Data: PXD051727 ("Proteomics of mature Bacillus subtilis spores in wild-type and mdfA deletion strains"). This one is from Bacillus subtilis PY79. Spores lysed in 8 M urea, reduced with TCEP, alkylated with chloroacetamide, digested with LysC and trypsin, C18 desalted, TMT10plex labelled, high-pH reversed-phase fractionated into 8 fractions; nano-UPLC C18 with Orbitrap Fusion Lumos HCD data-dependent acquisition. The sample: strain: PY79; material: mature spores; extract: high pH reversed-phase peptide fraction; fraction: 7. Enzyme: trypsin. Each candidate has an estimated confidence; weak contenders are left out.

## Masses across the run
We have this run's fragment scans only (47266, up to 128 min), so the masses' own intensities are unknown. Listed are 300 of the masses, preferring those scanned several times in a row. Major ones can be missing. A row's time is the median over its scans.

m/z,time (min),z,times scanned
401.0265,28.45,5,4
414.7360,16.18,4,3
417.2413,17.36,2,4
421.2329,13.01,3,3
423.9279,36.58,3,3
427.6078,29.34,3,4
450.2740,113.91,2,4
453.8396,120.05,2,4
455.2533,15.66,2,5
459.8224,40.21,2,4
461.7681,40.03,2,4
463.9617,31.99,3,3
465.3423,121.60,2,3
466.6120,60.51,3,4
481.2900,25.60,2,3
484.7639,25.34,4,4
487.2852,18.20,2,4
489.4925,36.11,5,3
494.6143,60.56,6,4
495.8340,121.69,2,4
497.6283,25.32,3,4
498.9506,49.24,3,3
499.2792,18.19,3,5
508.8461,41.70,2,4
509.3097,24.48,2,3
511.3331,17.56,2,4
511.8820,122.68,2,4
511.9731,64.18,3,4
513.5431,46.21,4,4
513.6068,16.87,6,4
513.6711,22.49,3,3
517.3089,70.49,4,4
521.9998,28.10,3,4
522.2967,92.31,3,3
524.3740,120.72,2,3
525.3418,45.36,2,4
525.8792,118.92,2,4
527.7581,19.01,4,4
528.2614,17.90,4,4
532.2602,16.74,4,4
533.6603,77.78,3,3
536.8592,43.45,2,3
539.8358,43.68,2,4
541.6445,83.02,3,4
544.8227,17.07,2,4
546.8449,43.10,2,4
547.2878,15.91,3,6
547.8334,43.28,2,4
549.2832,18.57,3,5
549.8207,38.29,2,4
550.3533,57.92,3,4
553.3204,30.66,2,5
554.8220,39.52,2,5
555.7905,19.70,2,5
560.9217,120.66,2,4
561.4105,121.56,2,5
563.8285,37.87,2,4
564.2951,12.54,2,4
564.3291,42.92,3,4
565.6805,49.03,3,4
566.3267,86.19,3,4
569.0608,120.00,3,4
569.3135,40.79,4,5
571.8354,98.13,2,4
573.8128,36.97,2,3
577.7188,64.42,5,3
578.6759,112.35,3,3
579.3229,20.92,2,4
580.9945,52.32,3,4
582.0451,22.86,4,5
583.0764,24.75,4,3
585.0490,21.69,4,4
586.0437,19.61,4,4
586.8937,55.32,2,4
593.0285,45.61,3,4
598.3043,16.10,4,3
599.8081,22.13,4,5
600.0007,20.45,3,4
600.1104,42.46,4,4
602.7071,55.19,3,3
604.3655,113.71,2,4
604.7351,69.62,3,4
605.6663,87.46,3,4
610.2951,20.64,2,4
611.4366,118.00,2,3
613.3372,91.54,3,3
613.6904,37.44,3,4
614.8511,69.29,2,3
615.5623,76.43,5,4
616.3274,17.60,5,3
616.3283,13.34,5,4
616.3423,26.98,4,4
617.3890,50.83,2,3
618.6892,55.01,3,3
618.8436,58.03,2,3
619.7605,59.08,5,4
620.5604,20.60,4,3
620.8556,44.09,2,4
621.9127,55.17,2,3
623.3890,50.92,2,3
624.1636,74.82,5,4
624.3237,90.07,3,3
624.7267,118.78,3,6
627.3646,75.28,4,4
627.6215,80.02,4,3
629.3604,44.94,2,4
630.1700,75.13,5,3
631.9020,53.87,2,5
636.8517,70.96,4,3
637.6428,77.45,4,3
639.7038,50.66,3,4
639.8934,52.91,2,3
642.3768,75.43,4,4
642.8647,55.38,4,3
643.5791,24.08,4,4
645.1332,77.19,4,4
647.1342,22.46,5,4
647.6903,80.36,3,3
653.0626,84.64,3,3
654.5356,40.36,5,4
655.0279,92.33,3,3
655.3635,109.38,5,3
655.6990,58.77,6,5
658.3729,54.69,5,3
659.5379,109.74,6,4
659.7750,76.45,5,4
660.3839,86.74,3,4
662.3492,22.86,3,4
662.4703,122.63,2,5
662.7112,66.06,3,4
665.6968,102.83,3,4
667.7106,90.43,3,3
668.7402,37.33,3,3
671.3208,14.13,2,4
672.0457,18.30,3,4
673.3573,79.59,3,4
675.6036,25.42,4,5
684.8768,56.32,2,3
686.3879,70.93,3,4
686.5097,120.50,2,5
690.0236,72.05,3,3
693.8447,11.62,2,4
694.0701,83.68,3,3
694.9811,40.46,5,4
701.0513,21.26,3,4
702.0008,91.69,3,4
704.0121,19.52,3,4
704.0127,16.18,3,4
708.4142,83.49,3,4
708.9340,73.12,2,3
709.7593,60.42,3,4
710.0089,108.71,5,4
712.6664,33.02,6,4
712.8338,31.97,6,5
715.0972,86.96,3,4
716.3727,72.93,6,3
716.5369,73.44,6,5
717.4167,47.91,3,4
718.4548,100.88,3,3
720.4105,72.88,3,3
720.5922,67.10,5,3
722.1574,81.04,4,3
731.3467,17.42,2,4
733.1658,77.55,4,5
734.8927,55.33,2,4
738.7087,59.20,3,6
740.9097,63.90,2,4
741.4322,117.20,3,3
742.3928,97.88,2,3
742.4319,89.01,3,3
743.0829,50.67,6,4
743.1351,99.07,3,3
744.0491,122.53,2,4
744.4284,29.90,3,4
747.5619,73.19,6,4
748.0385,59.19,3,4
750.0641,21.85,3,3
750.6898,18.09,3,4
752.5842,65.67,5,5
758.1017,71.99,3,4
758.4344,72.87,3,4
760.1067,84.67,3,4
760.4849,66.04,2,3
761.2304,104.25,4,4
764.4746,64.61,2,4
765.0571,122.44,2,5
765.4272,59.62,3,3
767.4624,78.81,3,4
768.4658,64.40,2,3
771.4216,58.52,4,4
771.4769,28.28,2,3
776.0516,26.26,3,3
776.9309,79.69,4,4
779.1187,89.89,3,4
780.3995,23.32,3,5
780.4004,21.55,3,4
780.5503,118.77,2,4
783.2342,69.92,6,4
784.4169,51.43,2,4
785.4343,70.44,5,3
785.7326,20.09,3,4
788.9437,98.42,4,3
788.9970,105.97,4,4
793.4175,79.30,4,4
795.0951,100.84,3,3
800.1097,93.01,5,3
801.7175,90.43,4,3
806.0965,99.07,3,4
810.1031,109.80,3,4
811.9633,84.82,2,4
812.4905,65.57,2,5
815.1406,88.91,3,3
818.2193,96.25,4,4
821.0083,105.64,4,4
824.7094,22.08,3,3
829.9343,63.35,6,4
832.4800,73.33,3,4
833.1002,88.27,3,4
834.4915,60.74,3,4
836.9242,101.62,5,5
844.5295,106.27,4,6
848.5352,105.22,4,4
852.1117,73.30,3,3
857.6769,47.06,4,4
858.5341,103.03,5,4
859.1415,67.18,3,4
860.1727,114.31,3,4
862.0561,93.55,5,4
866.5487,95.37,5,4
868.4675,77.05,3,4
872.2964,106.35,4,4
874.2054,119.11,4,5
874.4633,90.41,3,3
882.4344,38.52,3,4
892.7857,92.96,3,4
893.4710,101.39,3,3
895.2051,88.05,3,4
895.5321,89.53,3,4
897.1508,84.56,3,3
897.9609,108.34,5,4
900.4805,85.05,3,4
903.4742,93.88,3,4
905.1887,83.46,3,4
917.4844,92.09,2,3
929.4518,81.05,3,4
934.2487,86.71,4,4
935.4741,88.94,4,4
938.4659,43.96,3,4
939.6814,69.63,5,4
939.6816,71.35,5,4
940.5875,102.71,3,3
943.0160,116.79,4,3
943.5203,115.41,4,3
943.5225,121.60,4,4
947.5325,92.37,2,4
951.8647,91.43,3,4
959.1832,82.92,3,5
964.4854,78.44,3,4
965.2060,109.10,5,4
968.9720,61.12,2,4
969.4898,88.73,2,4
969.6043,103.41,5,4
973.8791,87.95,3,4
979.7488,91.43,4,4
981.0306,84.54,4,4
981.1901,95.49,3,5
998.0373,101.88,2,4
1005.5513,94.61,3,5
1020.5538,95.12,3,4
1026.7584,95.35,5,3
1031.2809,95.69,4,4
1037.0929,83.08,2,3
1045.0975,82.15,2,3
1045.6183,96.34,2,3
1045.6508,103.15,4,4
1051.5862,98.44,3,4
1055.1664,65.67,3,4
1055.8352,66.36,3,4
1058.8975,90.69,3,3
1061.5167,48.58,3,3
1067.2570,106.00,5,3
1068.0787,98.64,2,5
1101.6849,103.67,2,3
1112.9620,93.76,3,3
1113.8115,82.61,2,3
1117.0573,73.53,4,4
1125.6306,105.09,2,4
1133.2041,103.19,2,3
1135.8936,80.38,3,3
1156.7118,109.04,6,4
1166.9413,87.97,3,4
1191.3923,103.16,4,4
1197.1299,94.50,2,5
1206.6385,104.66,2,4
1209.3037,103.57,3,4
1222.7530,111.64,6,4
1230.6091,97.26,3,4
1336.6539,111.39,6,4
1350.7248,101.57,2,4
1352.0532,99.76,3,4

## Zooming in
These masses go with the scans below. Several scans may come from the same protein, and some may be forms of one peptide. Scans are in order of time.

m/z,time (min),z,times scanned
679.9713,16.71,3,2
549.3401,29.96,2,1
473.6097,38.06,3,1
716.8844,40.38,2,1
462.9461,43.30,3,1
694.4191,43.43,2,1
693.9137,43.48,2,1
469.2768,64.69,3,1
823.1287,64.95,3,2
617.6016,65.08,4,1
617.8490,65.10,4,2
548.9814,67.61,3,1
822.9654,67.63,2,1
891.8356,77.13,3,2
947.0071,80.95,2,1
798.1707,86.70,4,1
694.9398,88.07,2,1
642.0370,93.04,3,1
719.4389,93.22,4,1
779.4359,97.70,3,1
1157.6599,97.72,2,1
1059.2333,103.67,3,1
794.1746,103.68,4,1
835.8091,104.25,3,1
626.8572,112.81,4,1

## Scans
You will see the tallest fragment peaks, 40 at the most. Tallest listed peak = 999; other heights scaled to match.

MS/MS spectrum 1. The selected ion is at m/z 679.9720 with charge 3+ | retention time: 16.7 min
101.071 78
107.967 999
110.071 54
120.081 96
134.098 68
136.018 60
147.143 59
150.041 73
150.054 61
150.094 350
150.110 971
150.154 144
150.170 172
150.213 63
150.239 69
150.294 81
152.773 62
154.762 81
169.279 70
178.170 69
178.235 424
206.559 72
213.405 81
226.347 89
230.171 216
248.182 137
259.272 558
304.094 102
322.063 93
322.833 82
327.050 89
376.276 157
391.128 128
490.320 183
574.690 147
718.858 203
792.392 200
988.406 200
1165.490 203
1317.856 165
Rank 1: unknown

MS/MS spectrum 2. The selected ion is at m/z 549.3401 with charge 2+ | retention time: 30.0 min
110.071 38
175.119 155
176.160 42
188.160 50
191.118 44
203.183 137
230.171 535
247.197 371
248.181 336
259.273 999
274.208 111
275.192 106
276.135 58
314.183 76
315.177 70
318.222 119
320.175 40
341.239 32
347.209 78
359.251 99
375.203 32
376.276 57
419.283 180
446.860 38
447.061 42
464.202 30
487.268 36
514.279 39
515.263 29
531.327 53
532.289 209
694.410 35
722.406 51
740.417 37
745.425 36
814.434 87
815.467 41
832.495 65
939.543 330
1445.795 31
Rank 1: no peptide assigned

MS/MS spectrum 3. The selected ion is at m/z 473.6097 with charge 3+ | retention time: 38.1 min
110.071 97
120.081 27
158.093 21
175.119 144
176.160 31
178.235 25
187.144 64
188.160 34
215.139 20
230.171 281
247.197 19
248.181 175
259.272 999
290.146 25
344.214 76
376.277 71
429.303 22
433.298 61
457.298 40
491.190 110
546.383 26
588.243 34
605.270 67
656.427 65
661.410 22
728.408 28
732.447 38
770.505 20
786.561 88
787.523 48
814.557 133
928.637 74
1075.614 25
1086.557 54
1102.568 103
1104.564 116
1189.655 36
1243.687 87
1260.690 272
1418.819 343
Rank 1: [TMT6plex]-NLK[TMT6plex]PW[Dioxidation]DR
Estimated confidence: 0.90
Protein: Acetyl-coenzyme A carboxylase carboxyl transferase subunit alpha (accA, O34847)
Identified fragments: 175.119 = y1, 290.146 = y2, 605.270 = y4, 1075.614 = y6, 344.214 = b1, 457.298 = b2, 814.557 = b3, 158.093 = y1-NH3, 491.190 = y3-NH3, 588.243 = y4-NH3, 429.303 = a2, 786.561 = a3, 1418.819 = prec, 230.171 = whole tag

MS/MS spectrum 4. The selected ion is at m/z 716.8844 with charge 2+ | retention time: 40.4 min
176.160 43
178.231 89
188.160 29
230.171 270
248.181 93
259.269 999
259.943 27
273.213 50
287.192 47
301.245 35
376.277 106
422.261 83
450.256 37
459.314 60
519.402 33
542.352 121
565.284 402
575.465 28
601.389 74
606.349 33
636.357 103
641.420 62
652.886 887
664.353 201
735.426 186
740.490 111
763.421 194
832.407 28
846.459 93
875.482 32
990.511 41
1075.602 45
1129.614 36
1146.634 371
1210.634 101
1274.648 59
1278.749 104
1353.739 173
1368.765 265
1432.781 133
Rank 1: [TMT6plex]-GYDVVM[Oxidation]M[Oxidation]K[TMT6plex]
Estimated confidence: 0.99
Protein: UPF0180 protein YkuS (ykuS, O34783)
Identified fragments: 376.277 = y1, 287.192 = b1, 450.256 = b2, 565.284 = b3, 664.353 = b4, 763.421 = b5, 459.314 = y2-CH4SO, 606.349 = y3-CH4SO, 846.459 = b6-CH4SO, 422.261 = a2, 636.357 = a4, 735.426 = a5, 230.171 = whole tag

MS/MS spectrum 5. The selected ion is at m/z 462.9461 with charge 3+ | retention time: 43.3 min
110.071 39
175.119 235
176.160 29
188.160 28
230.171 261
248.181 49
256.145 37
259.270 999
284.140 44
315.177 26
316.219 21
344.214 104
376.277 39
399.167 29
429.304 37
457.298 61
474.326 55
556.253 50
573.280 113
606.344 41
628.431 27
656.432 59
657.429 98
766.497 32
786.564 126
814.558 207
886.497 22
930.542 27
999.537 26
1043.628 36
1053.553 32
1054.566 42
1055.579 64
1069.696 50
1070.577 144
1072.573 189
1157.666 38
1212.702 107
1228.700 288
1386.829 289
Relative to scan 3, the neutral mass is about 31.99 Da lighter. The peaks in common include that scan's b1, b2, b3 and y1. Shifted by that mass: that scan's y4 to 573.280, y6 to 1043.628.
Rank 1: [TMT6plex]-NLK[TMT6plex]PWDR
Estimated confidence: 0.99
Protein: Acetyl-coenzyme A carboxylase carboxyl transferase subunit alpha (accA, O34847)
Identified fragments: 175.119 = y1, 573.280 = y4, 930.542 = y5, 1043.628 = y6, 344.214 = b1, 457.298 = b2, 814.558 = b3, 556.253 = y4-NH3, 316.219 = a1, 429.304 = a2, 786.564 = a3, 1386.829 = prec, 399.167 = int PWD, 230.171 = whole tag

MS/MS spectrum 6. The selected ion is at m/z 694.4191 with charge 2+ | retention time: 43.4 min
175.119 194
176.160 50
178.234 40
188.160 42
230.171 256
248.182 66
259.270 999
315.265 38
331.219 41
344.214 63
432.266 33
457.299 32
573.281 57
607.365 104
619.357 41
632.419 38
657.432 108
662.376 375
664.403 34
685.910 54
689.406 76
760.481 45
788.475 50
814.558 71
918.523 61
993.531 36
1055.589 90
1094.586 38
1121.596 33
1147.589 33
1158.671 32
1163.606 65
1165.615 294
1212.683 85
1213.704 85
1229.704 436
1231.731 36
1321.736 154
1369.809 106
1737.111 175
Rank 1: [TMT6plex]-NLK[TMT6plex]PWDR isolated at M+1
Estimated confidence: 0.35
Protein: Acetyl-coenzyme A carboxylase carboxyl transferase subunit alpha (accA, O34847), if the peptide is right
Identified fragments: 175.119 = y1, 573.281 = y4, 344.214 = b1, 457.299 = b2, 814.558 = b3, 230.171 = whole tag

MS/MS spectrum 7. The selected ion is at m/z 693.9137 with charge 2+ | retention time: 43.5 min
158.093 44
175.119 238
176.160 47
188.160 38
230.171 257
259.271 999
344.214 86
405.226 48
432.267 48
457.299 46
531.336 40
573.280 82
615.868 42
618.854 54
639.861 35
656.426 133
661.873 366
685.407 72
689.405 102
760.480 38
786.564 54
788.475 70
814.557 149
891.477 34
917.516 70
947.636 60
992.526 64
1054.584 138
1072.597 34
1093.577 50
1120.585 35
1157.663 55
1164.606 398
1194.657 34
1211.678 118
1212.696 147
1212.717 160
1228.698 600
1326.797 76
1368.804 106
Same neutral mass as scan 5, at another charge and at about the same time. Shared peaks include scan 5's b1, b2, b3, y1 and y4.
Rank 1: [TMT6plex]-NLK[TMT6plex]PWDR
Estimated confidence: 0.95
Protein: Acetyl-coenzyme A carboxylase carboxyl transferase subunit alpha (accA, O34847)
Identified fragments: 175.119 = y1, 573.280 = y4, 344.214 = b1, 457.299 = b2, 814.557 = b3, 1212.717 = b6, 158.093 = y1-NH3, 786.564 = a3, 685.407 = prec-NH3^2, 230.171 = whole tag

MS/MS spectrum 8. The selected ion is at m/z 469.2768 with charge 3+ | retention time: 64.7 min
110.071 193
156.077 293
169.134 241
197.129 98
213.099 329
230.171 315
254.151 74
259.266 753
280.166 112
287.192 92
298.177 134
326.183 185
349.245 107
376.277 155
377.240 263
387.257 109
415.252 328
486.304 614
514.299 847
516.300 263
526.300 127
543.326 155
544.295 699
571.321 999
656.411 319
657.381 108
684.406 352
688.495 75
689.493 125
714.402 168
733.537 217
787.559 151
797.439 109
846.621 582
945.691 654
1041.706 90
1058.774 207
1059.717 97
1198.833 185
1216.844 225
Rank 1: [TMT6plex]-FHGLPVTVIGH
Estimated confidence: 0.99
Protein: Acetyl-coenzyme A carboxylase carboxyl transferase subunit alpha (accA, O34847)
Identified fragments: 156.077 = y1, 213.099 = y2, 326.183 = y3, 526.300 = y5, 377.240 = b1, 514.299 = b2, 571.321 = b3, 684.406 = b4, 349.245 = a1, 486.304 = a2, 543.326 = a3, 656.411 = a4, 169.134 = int PV-CO, 197.129 = int PV, 280.166 = int PVT-H2O, 298.177 = int PVT, 110.071 = Imm-H, 230.171 = whole tag

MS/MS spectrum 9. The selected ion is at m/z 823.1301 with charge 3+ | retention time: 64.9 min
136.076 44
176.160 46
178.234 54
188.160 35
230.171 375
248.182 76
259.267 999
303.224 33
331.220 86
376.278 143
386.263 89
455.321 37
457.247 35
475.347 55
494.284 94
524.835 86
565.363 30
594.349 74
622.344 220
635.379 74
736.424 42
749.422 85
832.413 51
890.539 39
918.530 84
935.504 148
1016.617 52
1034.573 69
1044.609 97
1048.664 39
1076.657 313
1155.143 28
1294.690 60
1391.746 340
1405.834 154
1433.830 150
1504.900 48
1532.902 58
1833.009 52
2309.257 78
Rank 1: [TMT6plex]-TYQPK[TMT6plex]PPYVWNC[Carbamidomethyl]VK[TMT6plex]
Estimated confidence: 0.99
Protein: Stage V sporulation protein AC (spoVAC, P40868)
Identified fragments: 376.278 = y1, 475.347 = y2, 635.379 = y3, 749.422 = y4, 935.504 = y5, 1034.573 = y6, 1294.690 = y8, 1391.746 = y9, 331.220 = b1, 494.284 = b2, 622.344 = b3, 1076.657 = b5, 1433.830 = b8, 1532.902 = b9, 1833.009 = b11, 303.224 = a1, 594.349 = a3, 1048.664 = a5, 1405.834 = a8, 1504.900 = a9, 455.321 = int PK[TMT6plex], 457.247 = int PPYV, 136.076 = Imm-Y, 230.171 = whole tag

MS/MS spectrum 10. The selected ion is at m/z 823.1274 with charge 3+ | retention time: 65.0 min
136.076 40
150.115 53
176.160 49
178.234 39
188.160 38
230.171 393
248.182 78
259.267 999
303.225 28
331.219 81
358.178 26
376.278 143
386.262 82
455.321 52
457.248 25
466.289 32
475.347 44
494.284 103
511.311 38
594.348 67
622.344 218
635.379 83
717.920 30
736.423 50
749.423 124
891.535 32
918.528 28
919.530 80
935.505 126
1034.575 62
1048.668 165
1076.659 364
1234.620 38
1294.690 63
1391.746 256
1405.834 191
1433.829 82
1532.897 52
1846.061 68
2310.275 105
Same precursor as scan 9 and at about the same time. The peaks in common include that scan's y1, y2, y3, y4, y5, y6, y8 and y9.
Rank 1: [TMT6plex]-TYQPK[TMT6plex]PPYVWNC[Carbamidomethyl]VK[TMT6plex]
Estimated confidence: 0.99
Protein: Stage V sporulation protein AC (spoVAC, P40868)
Identified fragments: 376.278 = y1, 475.347 = y2, 635.379 = y3, 749.423 = y4, 935.505 = y5, 1034.575 = y6, 1294.690 = y8, 1391.746 = y9, 1846.061 = y11, 331.219 = b1, 494.284 = b2, 622.344 = b3, 1076.659 = b5, 1433.829 = b8, 1532.897 = b9, 303.225 = a1, 466.289 = a2, 594.348 = a3, 1048.668 = a5, 1405.834 = a8, 358.178 = int PPY, 455.321 = int PK[TMT6plex], 457.248 = int PPYV, 136.076 = Imm-Y, 230.171 = whole tag

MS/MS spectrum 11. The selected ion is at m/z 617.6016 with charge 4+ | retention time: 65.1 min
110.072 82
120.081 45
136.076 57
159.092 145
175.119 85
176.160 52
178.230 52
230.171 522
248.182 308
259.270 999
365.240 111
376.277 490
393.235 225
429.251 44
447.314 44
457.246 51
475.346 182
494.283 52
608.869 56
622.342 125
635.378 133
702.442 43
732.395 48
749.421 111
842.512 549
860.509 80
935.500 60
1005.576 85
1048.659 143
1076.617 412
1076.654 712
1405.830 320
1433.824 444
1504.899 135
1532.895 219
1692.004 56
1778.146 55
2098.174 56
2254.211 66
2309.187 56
The same neutral mass as scan 9, in a different charge state and at about the same time. Shared peaks include scan 9's b5, b8, b9, y1, y2, y3, y4 and y5.
Rank 1: [TMT6plex]-TYQPK[TMT6plex]PPYVWNC[Carbamidomethyl]VK[TMT6plex]
Estimated confidence: 0.98
Protein: Stage V sporulation protein AC (spoVAC, P40868)
Identified fragments: 376.277 = y1, 475.346 = y2, 635.378 = y3, 749.421 = y4, 935.500 = y5, 494.283 = b2, 622.342 = b3, 1076.654 = b5, 1433.824 = b8, 1532.895 = b9, 732.395 = y4-NH3, 1048.659 = a5, 1405.830 = a8, 1504.899 = a9, 457.246 = int PPYV, 136.076 = Imm-Y, 159.092 = Imm-W, 230.171 = whole tag

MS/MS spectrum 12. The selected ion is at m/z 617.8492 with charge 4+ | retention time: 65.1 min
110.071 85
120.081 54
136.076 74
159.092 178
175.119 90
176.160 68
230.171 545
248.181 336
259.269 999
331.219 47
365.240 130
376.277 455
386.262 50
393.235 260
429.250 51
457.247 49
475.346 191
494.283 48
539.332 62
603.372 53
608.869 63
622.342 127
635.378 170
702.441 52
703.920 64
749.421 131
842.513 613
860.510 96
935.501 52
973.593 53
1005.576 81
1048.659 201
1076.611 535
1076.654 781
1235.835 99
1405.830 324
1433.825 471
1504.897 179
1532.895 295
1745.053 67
Rank 1: [TMT6plex]-TYQPK[TMT6plex]PPYVWNC[Carbamidomethyl]VK[TMT6plex] isolated at M+1
Estimated confidence: 0.99
Protein: Stage V sporulation protein AC (spoVAC, P40868)
Identified fragments: 376.277 = y1, 475.346 = y2, 635.378 = y3, 749.421 = y4, 935.501 = y5, 331.219 = b1, 494.283 = b2, 622.342 = b3, 1076.654 = b5, 1433.825 = b8, 1532.895 = b9, 1048.659 = a5, 1405.830 = a8, 1504.897 = a9, 457.247 = int PPYV, 136.076 = Imm-Y, 159.092 = Imm-W, 230.171 = whole tag

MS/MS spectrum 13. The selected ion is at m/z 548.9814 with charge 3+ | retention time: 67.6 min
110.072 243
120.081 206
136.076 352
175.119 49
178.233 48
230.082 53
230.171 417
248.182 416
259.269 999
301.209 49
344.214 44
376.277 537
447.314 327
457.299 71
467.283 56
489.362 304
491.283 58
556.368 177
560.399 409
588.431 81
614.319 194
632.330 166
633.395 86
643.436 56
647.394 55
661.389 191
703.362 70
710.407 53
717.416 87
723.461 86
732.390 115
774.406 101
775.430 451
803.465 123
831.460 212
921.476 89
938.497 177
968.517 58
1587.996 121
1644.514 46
Rank 1: [TMT6plex]-NFGINYM[Oxidation]LAK[TMT6plex]
Estimated confidence: 0.90
Protein: Tyrosine--tRNA ligase 1 (tyrS1, P22326)
Identified fragments: 376.277 = y1, 447.314 = y2, 560.399 = y3, 344.214 = b1, 491.283 = b2, 661.389 = b4, 775.430 = b5, 938.497 = b6, 643.436 = y4-CH4SO, 921.476 = b6-NH3, 633.395 = a4, 120.081 = Imm-F, 136.076 = Imm-Y, 230.171 = whole tag

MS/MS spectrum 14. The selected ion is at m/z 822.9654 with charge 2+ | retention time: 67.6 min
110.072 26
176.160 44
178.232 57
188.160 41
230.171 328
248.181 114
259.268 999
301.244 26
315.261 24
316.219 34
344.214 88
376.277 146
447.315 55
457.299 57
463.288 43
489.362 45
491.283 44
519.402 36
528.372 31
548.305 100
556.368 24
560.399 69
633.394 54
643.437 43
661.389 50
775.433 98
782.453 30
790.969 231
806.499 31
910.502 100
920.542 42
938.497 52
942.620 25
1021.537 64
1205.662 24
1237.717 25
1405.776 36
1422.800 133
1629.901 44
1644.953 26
Same neutral mass as scan 13, at another charge and at about the same time. The peaks in common include that scan's b1, b2, b4, b5, b6, y1, y2 and y3.
Rank 1: [TMT6plex]-NFGINYM[Oxidation]LAK[TMT6plex]
Estimated confidence: 0.99
Protein: Tyrosine--tRNA ligase 1 (tyrS1, P22326)
Identified fragments: 376.277 = y1, 447.315 = y2, 560.399 = y3, 344.214 = b1, 491.283 = b2, 548.305 = b3, 661.389 = b4, 775.433 = b5, 938.497 = b6, 643.437 = y4-CH4SO, 806.499 = y5-CH4SO, 920.542 = y6-CH4SO, 1237.717 = y9-CH4SO, 1021.537 = b7-CH4SO, 1205.662 = b9-CH4SO, 316.219 = a1, 463.288 = a2, 633.394 = a4, 910.502 = a6, 790.969 = prec-CH4SO^2, 230.171 = whole tag

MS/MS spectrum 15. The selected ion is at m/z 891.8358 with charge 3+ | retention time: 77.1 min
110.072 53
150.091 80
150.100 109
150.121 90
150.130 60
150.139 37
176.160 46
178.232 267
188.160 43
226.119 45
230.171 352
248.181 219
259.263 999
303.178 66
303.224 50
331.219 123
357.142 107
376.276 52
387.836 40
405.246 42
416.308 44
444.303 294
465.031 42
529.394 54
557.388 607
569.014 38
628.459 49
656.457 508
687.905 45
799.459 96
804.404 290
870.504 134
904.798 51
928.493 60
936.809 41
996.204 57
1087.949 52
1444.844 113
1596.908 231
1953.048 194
Rank 1: unassigned

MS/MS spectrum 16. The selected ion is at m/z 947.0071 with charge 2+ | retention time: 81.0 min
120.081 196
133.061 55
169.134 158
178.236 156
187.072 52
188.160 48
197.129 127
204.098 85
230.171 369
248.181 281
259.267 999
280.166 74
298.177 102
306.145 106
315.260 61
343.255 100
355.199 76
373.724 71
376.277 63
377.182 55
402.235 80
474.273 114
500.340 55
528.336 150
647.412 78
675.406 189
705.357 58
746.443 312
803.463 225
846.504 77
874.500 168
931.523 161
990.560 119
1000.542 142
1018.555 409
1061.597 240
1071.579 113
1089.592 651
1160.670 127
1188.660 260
Rank 1: [TMT6plex]-IGQFAGAGSAVPVTGFAN
Estimated confidence: 0.99
Protein: Stage V sporulation protein AC (spoVAC, P40868)
Identified fragments: 133.061 = y1, 204.098 = y2, 705.357 = y7, 343.255 = b1, 528.336 = b3, 675.406 = b4, 746.443 = b5, 803.463 = b6, 874.500 = b7, 931.523 = b8, 1018.555 = b9, 1089.592 = b10, 1188.660 = b11, 187.072 = y2-NH3, 1000.542 = b9-H2O, 1071.579 = b10-H2O, 315.260 = a1, 500.340 = a3, 647.412 = a4, 846.504 = a7, 990.560 = a9, 1061.597 = a10, 1160.670 = a11, 169.134 = int VP-CO, 197.129 = int VP, 280.166 = int PVT-H2O, 298.177 = int PVT, 306.145 = int TGF, 355.199 = int SAVP, 377.182 = int TGFA, 120.081 = Imm-F, 230.171 = whole tag

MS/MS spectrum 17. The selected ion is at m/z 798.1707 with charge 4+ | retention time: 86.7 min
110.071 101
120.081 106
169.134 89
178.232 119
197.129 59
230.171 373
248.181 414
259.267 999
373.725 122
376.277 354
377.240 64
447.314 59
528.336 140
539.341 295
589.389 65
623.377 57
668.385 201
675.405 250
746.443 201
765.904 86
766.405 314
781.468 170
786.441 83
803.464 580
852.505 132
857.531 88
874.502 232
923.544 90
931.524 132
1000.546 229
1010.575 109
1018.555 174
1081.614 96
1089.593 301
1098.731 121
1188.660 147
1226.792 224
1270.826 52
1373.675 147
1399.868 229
Relative to scan 16, the neutral mass is about 1296.65 Da heavier. The peaks in common include that scan's b4, b5, b6, b7, b8, b9, b10 and b11.
Rank 1: [TMT6plex]-IGQFAGAGSAVPVTGFANSM[Oxidation]ASAALEYK[TMT6plex]
Estimated confidence: 0.99
Protein: Stage V sporulation protein AC (spoVAC, P40868)
Identified fragments: 376.277 = y1, 539.341 = y2, 668.385 = y3, 781.468 = y4, 852.505 = y5, 923.544 = y6, 1010.575 = y7, 1081.614 = y8, 528.336 = b3, 675.405 = b4, 746.443 = b5, 803.464 = b6, 874.502 = b7, 931.524 = b8, 1018.555 = b9, 1089.593 = b10, 1188.660 = b11, 786.441 = b6-NH3, 1000.546 = b9-H2O, 169.134 = int VP-CO, 197.129 = int VP, 120.081 = Imm-F, 230.171 = whole tag

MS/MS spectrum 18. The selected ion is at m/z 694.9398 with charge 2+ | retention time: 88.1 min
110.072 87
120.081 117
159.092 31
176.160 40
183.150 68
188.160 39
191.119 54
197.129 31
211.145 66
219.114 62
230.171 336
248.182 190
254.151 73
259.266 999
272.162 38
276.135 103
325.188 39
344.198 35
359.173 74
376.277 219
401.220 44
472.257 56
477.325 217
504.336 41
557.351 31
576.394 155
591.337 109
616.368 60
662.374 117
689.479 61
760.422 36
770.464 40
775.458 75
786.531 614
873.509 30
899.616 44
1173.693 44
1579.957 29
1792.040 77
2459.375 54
Rank 1: AFGLTIPLVTK[TMT6plex]
Estimated confidence: 0.99
Protein: Tyrosine--tRNA ligase 1 (tyrS1, P22326)
Identified fragments: 376.277 = y1, 477.325 = y2, 576.394 = y3, 689.479 = y4, 786.531 = y5, 899.616 = y6, 219.114 = b2, 276.135 = b3, 472.257 = b5-H2O, 191.119 = a2, 254.151 = int GLT-H2O, 272.162 = int GLT, 120.081 = Imm-F, 230.171 = whole tag

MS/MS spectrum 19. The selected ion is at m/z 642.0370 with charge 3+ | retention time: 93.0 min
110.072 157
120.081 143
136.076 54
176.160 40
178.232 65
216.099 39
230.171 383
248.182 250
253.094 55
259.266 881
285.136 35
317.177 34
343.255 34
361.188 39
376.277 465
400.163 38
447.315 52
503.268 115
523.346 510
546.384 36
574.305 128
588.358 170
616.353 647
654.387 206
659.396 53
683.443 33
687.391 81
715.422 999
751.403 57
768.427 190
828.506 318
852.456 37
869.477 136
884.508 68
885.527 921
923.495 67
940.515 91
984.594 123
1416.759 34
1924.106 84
Rank 1: [TMT6plex]-SEGLVLGVATNMFK[TMT6plex]
Estimated confidence: 0.99
Protein: Stage V sporulation protein AC (spoVAC, P40868)
Identified fragments: 376.277 = y1, 523.346 = y2, 654.387 = y3, 768.427 = y4, 869.477 = y5, 940.515 = y6, 503.268 = b3, 616.353 = b4, 715.422 = b5, 828.506 = b6, 885.527 = b7, 984.594 = b8, 751.403 = y4-NH3, 852.456 = y5-NH3, 923.495 = y6-NH3, 588.358 = a4, 1924.106 = prec, 216.099 = int TN, 120.081 = Imm-F, 230.171 = whole tag

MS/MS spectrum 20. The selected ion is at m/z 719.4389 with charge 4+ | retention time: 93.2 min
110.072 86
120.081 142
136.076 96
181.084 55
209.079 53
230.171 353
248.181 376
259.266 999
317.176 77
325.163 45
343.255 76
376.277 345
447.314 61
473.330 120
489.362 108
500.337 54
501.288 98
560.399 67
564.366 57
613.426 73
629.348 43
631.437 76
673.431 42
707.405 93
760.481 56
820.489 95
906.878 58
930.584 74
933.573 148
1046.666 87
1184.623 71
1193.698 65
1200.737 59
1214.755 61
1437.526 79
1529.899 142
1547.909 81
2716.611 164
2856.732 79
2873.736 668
Rank 1: [TMT6plex]-K[TMT6plex]IGIEQSLSDVEAALK[TMT6plex]EK[TMT6plex]
Estimated confidence: 0.90
Protein: UPF0180 protein YkuS (ykuS, O34783)
Identified fragments: 376.277 = y1, 673.431 = y8^2, 1547.909 = y10, 500.337 = b5^2, 564.366 = b6^2, 1214.755 = b7, 1529.899 = b10, 230.171 = whole tag

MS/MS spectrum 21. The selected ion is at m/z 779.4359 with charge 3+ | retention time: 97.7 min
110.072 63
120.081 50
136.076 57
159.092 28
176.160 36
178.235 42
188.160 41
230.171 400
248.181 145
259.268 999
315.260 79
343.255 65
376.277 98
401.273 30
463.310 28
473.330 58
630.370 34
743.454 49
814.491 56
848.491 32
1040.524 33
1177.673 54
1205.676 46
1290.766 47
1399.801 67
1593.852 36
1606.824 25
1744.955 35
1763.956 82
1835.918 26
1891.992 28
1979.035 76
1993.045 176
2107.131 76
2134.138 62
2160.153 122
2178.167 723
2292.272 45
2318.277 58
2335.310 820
Rank 1: no peptide assigned

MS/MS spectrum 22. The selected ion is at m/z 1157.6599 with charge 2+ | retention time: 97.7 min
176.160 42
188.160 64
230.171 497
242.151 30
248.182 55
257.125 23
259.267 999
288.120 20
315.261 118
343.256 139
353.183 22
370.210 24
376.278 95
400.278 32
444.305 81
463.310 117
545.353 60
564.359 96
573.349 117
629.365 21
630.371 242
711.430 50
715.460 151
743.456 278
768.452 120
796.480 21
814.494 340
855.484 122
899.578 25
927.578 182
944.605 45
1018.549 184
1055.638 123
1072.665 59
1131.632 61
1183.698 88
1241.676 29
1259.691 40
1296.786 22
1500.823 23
Rank 1: [TMT6plex]-ITEGLALQQIYSGFTSK[TMT6plex]
Estimated confidence: 0.99
Protein: Polyisoprenyl-teichoic acid--peptidoglycan teichoic acid transferase TagV (tagV, P96499)
Identified fragments: 376.278 = y1, 463.310 = y2, 564.359 = y3, 711.430 = y4, 768.452 = y5, 855.484 = y6, 1018.549 = y7, 1131.632 = y8, 1259.691 = y9, 343.256 = b1, 444.305 = b2, 573.349 = b3, 630.371 = b4, 743.456 = b5, 814.494 = b6, 927.578 = b7, 1055.638 = b8, 1183.698 = b9, 1296.786 = b10, 1241.676 = y9-H2O, 796.480 = b6-H2O, 315.261 = a1, 545.353 = a3, 715.460 = a5, 899.578 = a7, 242.151 = int LQ, 257.125 = int QQ, 288.120 = int TEG, 370.210 = int LQQ, 230.171 = whole tag

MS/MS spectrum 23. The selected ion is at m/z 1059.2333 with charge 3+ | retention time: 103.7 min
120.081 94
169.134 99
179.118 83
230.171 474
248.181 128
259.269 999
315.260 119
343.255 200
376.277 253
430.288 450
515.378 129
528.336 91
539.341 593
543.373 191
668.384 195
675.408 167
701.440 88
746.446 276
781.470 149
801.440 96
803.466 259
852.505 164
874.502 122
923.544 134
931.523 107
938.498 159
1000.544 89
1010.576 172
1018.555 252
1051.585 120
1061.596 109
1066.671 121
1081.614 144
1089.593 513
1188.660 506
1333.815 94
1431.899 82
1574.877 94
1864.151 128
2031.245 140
Rank 1: [TMT6plex]-IGQFAGAGSAVPVTGFANSMASAALEYK[TMT6plex] isolated at M+2
Estimated confidence: 0.85
Also possible: [TMT6plex]-IGQFAGAGSAVPVTGFAN[Deamidated]SMASAALEYK[TMT6plex] isolated at M+1 (0.15)
Protein: Stage V sporulation protein AC (spoVAC, P40868)
Identified fragments (best match): 376.277 = y1, 539.341 = y2, 668.384 = y3, 781.470 = y4, 852.505 = y5, 923.544 = y6, 1010.576 = y7, 1081.614 = y8, 343.255 = b1, 528.336 = b3, 675.408 = b4, 746.446 = b5, 803.466 = b6, 874.502 = b7, 931.523 = b8, 1018.555 = b9, 1089.593 = b10, 1188.660 = b11, 1000.544 = b9-H2O, 315.260 = a1, 1061.596 = a10, 120.081 = Imm-F, 230.171 = whole tag

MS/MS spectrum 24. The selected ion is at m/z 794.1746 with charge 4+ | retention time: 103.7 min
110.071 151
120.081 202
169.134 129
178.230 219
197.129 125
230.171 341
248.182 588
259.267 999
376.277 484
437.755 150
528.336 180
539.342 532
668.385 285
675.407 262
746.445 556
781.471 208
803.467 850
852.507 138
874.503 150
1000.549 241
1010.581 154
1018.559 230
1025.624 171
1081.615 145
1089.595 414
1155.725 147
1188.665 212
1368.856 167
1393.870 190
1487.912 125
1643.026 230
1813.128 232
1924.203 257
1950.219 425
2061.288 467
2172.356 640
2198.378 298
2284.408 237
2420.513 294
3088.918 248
Compared with scan 17, the neutral mass is about 15.98 Da lighter. Recurring here: that scan's b11, y1, y2, y3, y4, y5, y7 and y8.
Rank 1: [TMT6plex]-IGQFAGAGSAVPVTGFANSMASAALEYK[TMT6plex]
Estimated confidence: 0.99
Protein: Stage V sporulation protein AC (spoVAC, P40868)
Identified fragments: 376.277 = y1, 539.342 = y2, 668.385 = y3, 781.471 = y4, 852.507 = y5, 1010.581 = y7, 1081.615 = y8, 528.336 = b3, 675.407 = b4, 746.445 = b5, 803.467 = b6, 874.503 = b7, 1018.559 = b9, 1089.595 = b10, 1188.665 = b11, 1000.549 = b9-H2O, 169.134 = int VP-CO, 197.129 = int VP, 120.081 = Imm-F, 230.171 = whole tag

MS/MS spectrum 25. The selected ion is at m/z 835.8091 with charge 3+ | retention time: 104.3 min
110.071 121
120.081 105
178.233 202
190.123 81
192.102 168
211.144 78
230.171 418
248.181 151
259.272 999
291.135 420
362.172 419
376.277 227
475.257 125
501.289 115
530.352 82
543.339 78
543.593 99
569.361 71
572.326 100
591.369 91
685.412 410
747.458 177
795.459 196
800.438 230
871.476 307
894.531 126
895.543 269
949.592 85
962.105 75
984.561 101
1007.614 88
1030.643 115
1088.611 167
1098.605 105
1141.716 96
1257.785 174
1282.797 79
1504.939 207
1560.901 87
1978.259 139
Rank 1: [TMT6plex]-EALEQAINISQALFSGNIK[TMT6plex] isolated at M+1
Estimated confidence: 0.98
Protein: Tyrosine--tRNA ligase 1 (tyrS1, P22326)
Identified fragments: 376.277 = y1, 747.458 = y5, 894.531 = y6, 1007.614 = y7, 543.339 = b3, 800.438 = b5, 871.476 = b6, 984.561 = b7, 1098.605 = b8, 120.081 = Imm-F, 230.171 = whole tag

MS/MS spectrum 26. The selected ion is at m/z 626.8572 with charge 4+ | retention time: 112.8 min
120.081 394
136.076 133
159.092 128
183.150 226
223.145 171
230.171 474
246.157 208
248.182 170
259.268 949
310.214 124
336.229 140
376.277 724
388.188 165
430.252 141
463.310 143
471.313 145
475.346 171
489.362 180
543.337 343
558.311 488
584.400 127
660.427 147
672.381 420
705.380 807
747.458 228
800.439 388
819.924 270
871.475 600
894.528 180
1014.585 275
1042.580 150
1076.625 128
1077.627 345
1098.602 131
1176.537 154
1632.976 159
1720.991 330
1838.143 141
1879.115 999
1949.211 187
Rank 1: [TMT6plex]-EALEQAINISQALFSGNIK[TMT6plex]
Estimated confidence: 0.99
Protein: Tyrosine--tRNA ligase 1 (tyrS1, P22326)
Identified fragments: 376.277 = y1, 489.362 = y2, 660.427 = y4, 747.458 = y5, 894.528 = y6, 430.252 = b2, 543.337 = b3, 672.381 = b4, 800.439 = b5, 871.475 = b6, 1098.602 = b8, 120.081 = Imm-F, 230.171 = whole tag

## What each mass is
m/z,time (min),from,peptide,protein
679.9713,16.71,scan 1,unknown,-
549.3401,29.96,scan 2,unknown,-
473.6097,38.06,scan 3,[TMT6plex]-NLK[TMT6plex]PW[Dioxidation]DR,accA
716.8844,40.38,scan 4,[TMT6plex]-GYDVVM[Oxidation]M[Oxidation]K[TMT6plex],ykuS
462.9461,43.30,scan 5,[TMT6plex]-NLK[TMT6plex]PWDR,accA
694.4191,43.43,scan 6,[TMT6plex]-NLK[TMT6plex]PWDR isolated at M+1 (only a guess),"accA, if the peptide is right"
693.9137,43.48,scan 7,[TMT6plex]-NLK[TMT6plex]PWDR,accA
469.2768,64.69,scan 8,[TMT6plex]-FHGLPVTVIGH,accA
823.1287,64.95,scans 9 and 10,[TMT6plex]-TYQPK[TMT6plex]PPYVWNC[Carbamidomethyl]VK[TMT6plex],spoVAC
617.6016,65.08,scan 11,[TMT6plex]-TYQPK[TMT6plex]PPYVWNC[Carbamidomethyl]VK[TMT6plex],spoVAC
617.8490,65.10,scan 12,[TMT6plex]-TYQPK[TMT6plex]PPYVWNC[Carbamidomethyl]VK[TMT6plex] isolated at M+1,spoVAC
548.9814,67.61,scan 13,[TMT6plex]-NFGINYM[Oxidation]LAK[TMT6plex],tyrS1
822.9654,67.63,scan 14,[TMT6plex]-NFGINYM[Oxidation]LAK[TMT6plex],tyrS1
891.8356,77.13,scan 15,unknown,-
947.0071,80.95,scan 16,[TMT6plex]-IGQFAGAGSAVPVTGFAN,spoVAC
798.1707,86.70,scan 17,[TMT6plex]-IGQFAGAGSAVPVTGFANSM[Oxidation]ASAALEYK[TMT6plex],spoVAC
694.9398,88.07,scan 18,AFGLTIPLVTK[TMT6plex],tyrS1
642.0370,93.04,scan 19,[TMT6plex]-SEGLVLGVATNMFK[TMT6plex],spoVAC
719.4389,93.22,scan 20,[TMT6plex]-K[TMT6plex]IGIEQSLSDVEAALK[TMT6plex]EK[TMT6plex],ykuS
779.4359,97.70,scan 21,unknown,-
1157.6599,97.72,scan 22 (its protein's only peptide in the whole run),[TMT6plex]-ITEGLALQQIYSGFTSK[TMT6plex],tagV (rests on one peptide)
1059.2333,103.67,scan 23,[TMT6plex]-IGQFAGAGSAVPVTGFANSMASAALEYK[TMT6plex] isolated at M+2,spoVAC
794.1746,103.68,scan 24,[TMT6plex]-IGQFAGAGSAVPVTGFANSMASAALEYK[TMT6plex],spoVAC
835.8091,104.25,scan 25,[TMT6plex]-EALEQAINISQALFSGNIK[TMT6plex] isolated at M+1,tyrS1
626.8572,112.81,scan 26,[TMT6plex]-EALEQAINISQALFSGNIK[TMT6plex],tyrS1

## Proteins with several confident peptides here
- Scans 3, 5, 7 and 8: 2 peptides of Acetyl-coenzyme A carboxylase carboxyl transferase subunit alpha (accA, O34847). These scans cover residues 53-59 and 104-114 of its 325 residues. Scan 6 may belong here too.
- Scans 4 and 20: 2 peptides of UPF0180 protein YkuS (ykuS, O34783). These scans cover residues 4-29 of its 81 residues.
- Scans 9, 10, 11, 12, 16, 17, 19, 23 and 24: 4 peptides of Stage V sporulation protein AC (spoVAC, P40868). These scans cover residues 14-27 and 81-122 of its 150 residues.
- Scans 13, 14, 18, 25 and 26: 3 peptides of Tyrosine--tRNA ligase 1 (tyrS1, P22326). These scans cover residues 143-152, 217-227 and 312-330 of its 422 residues.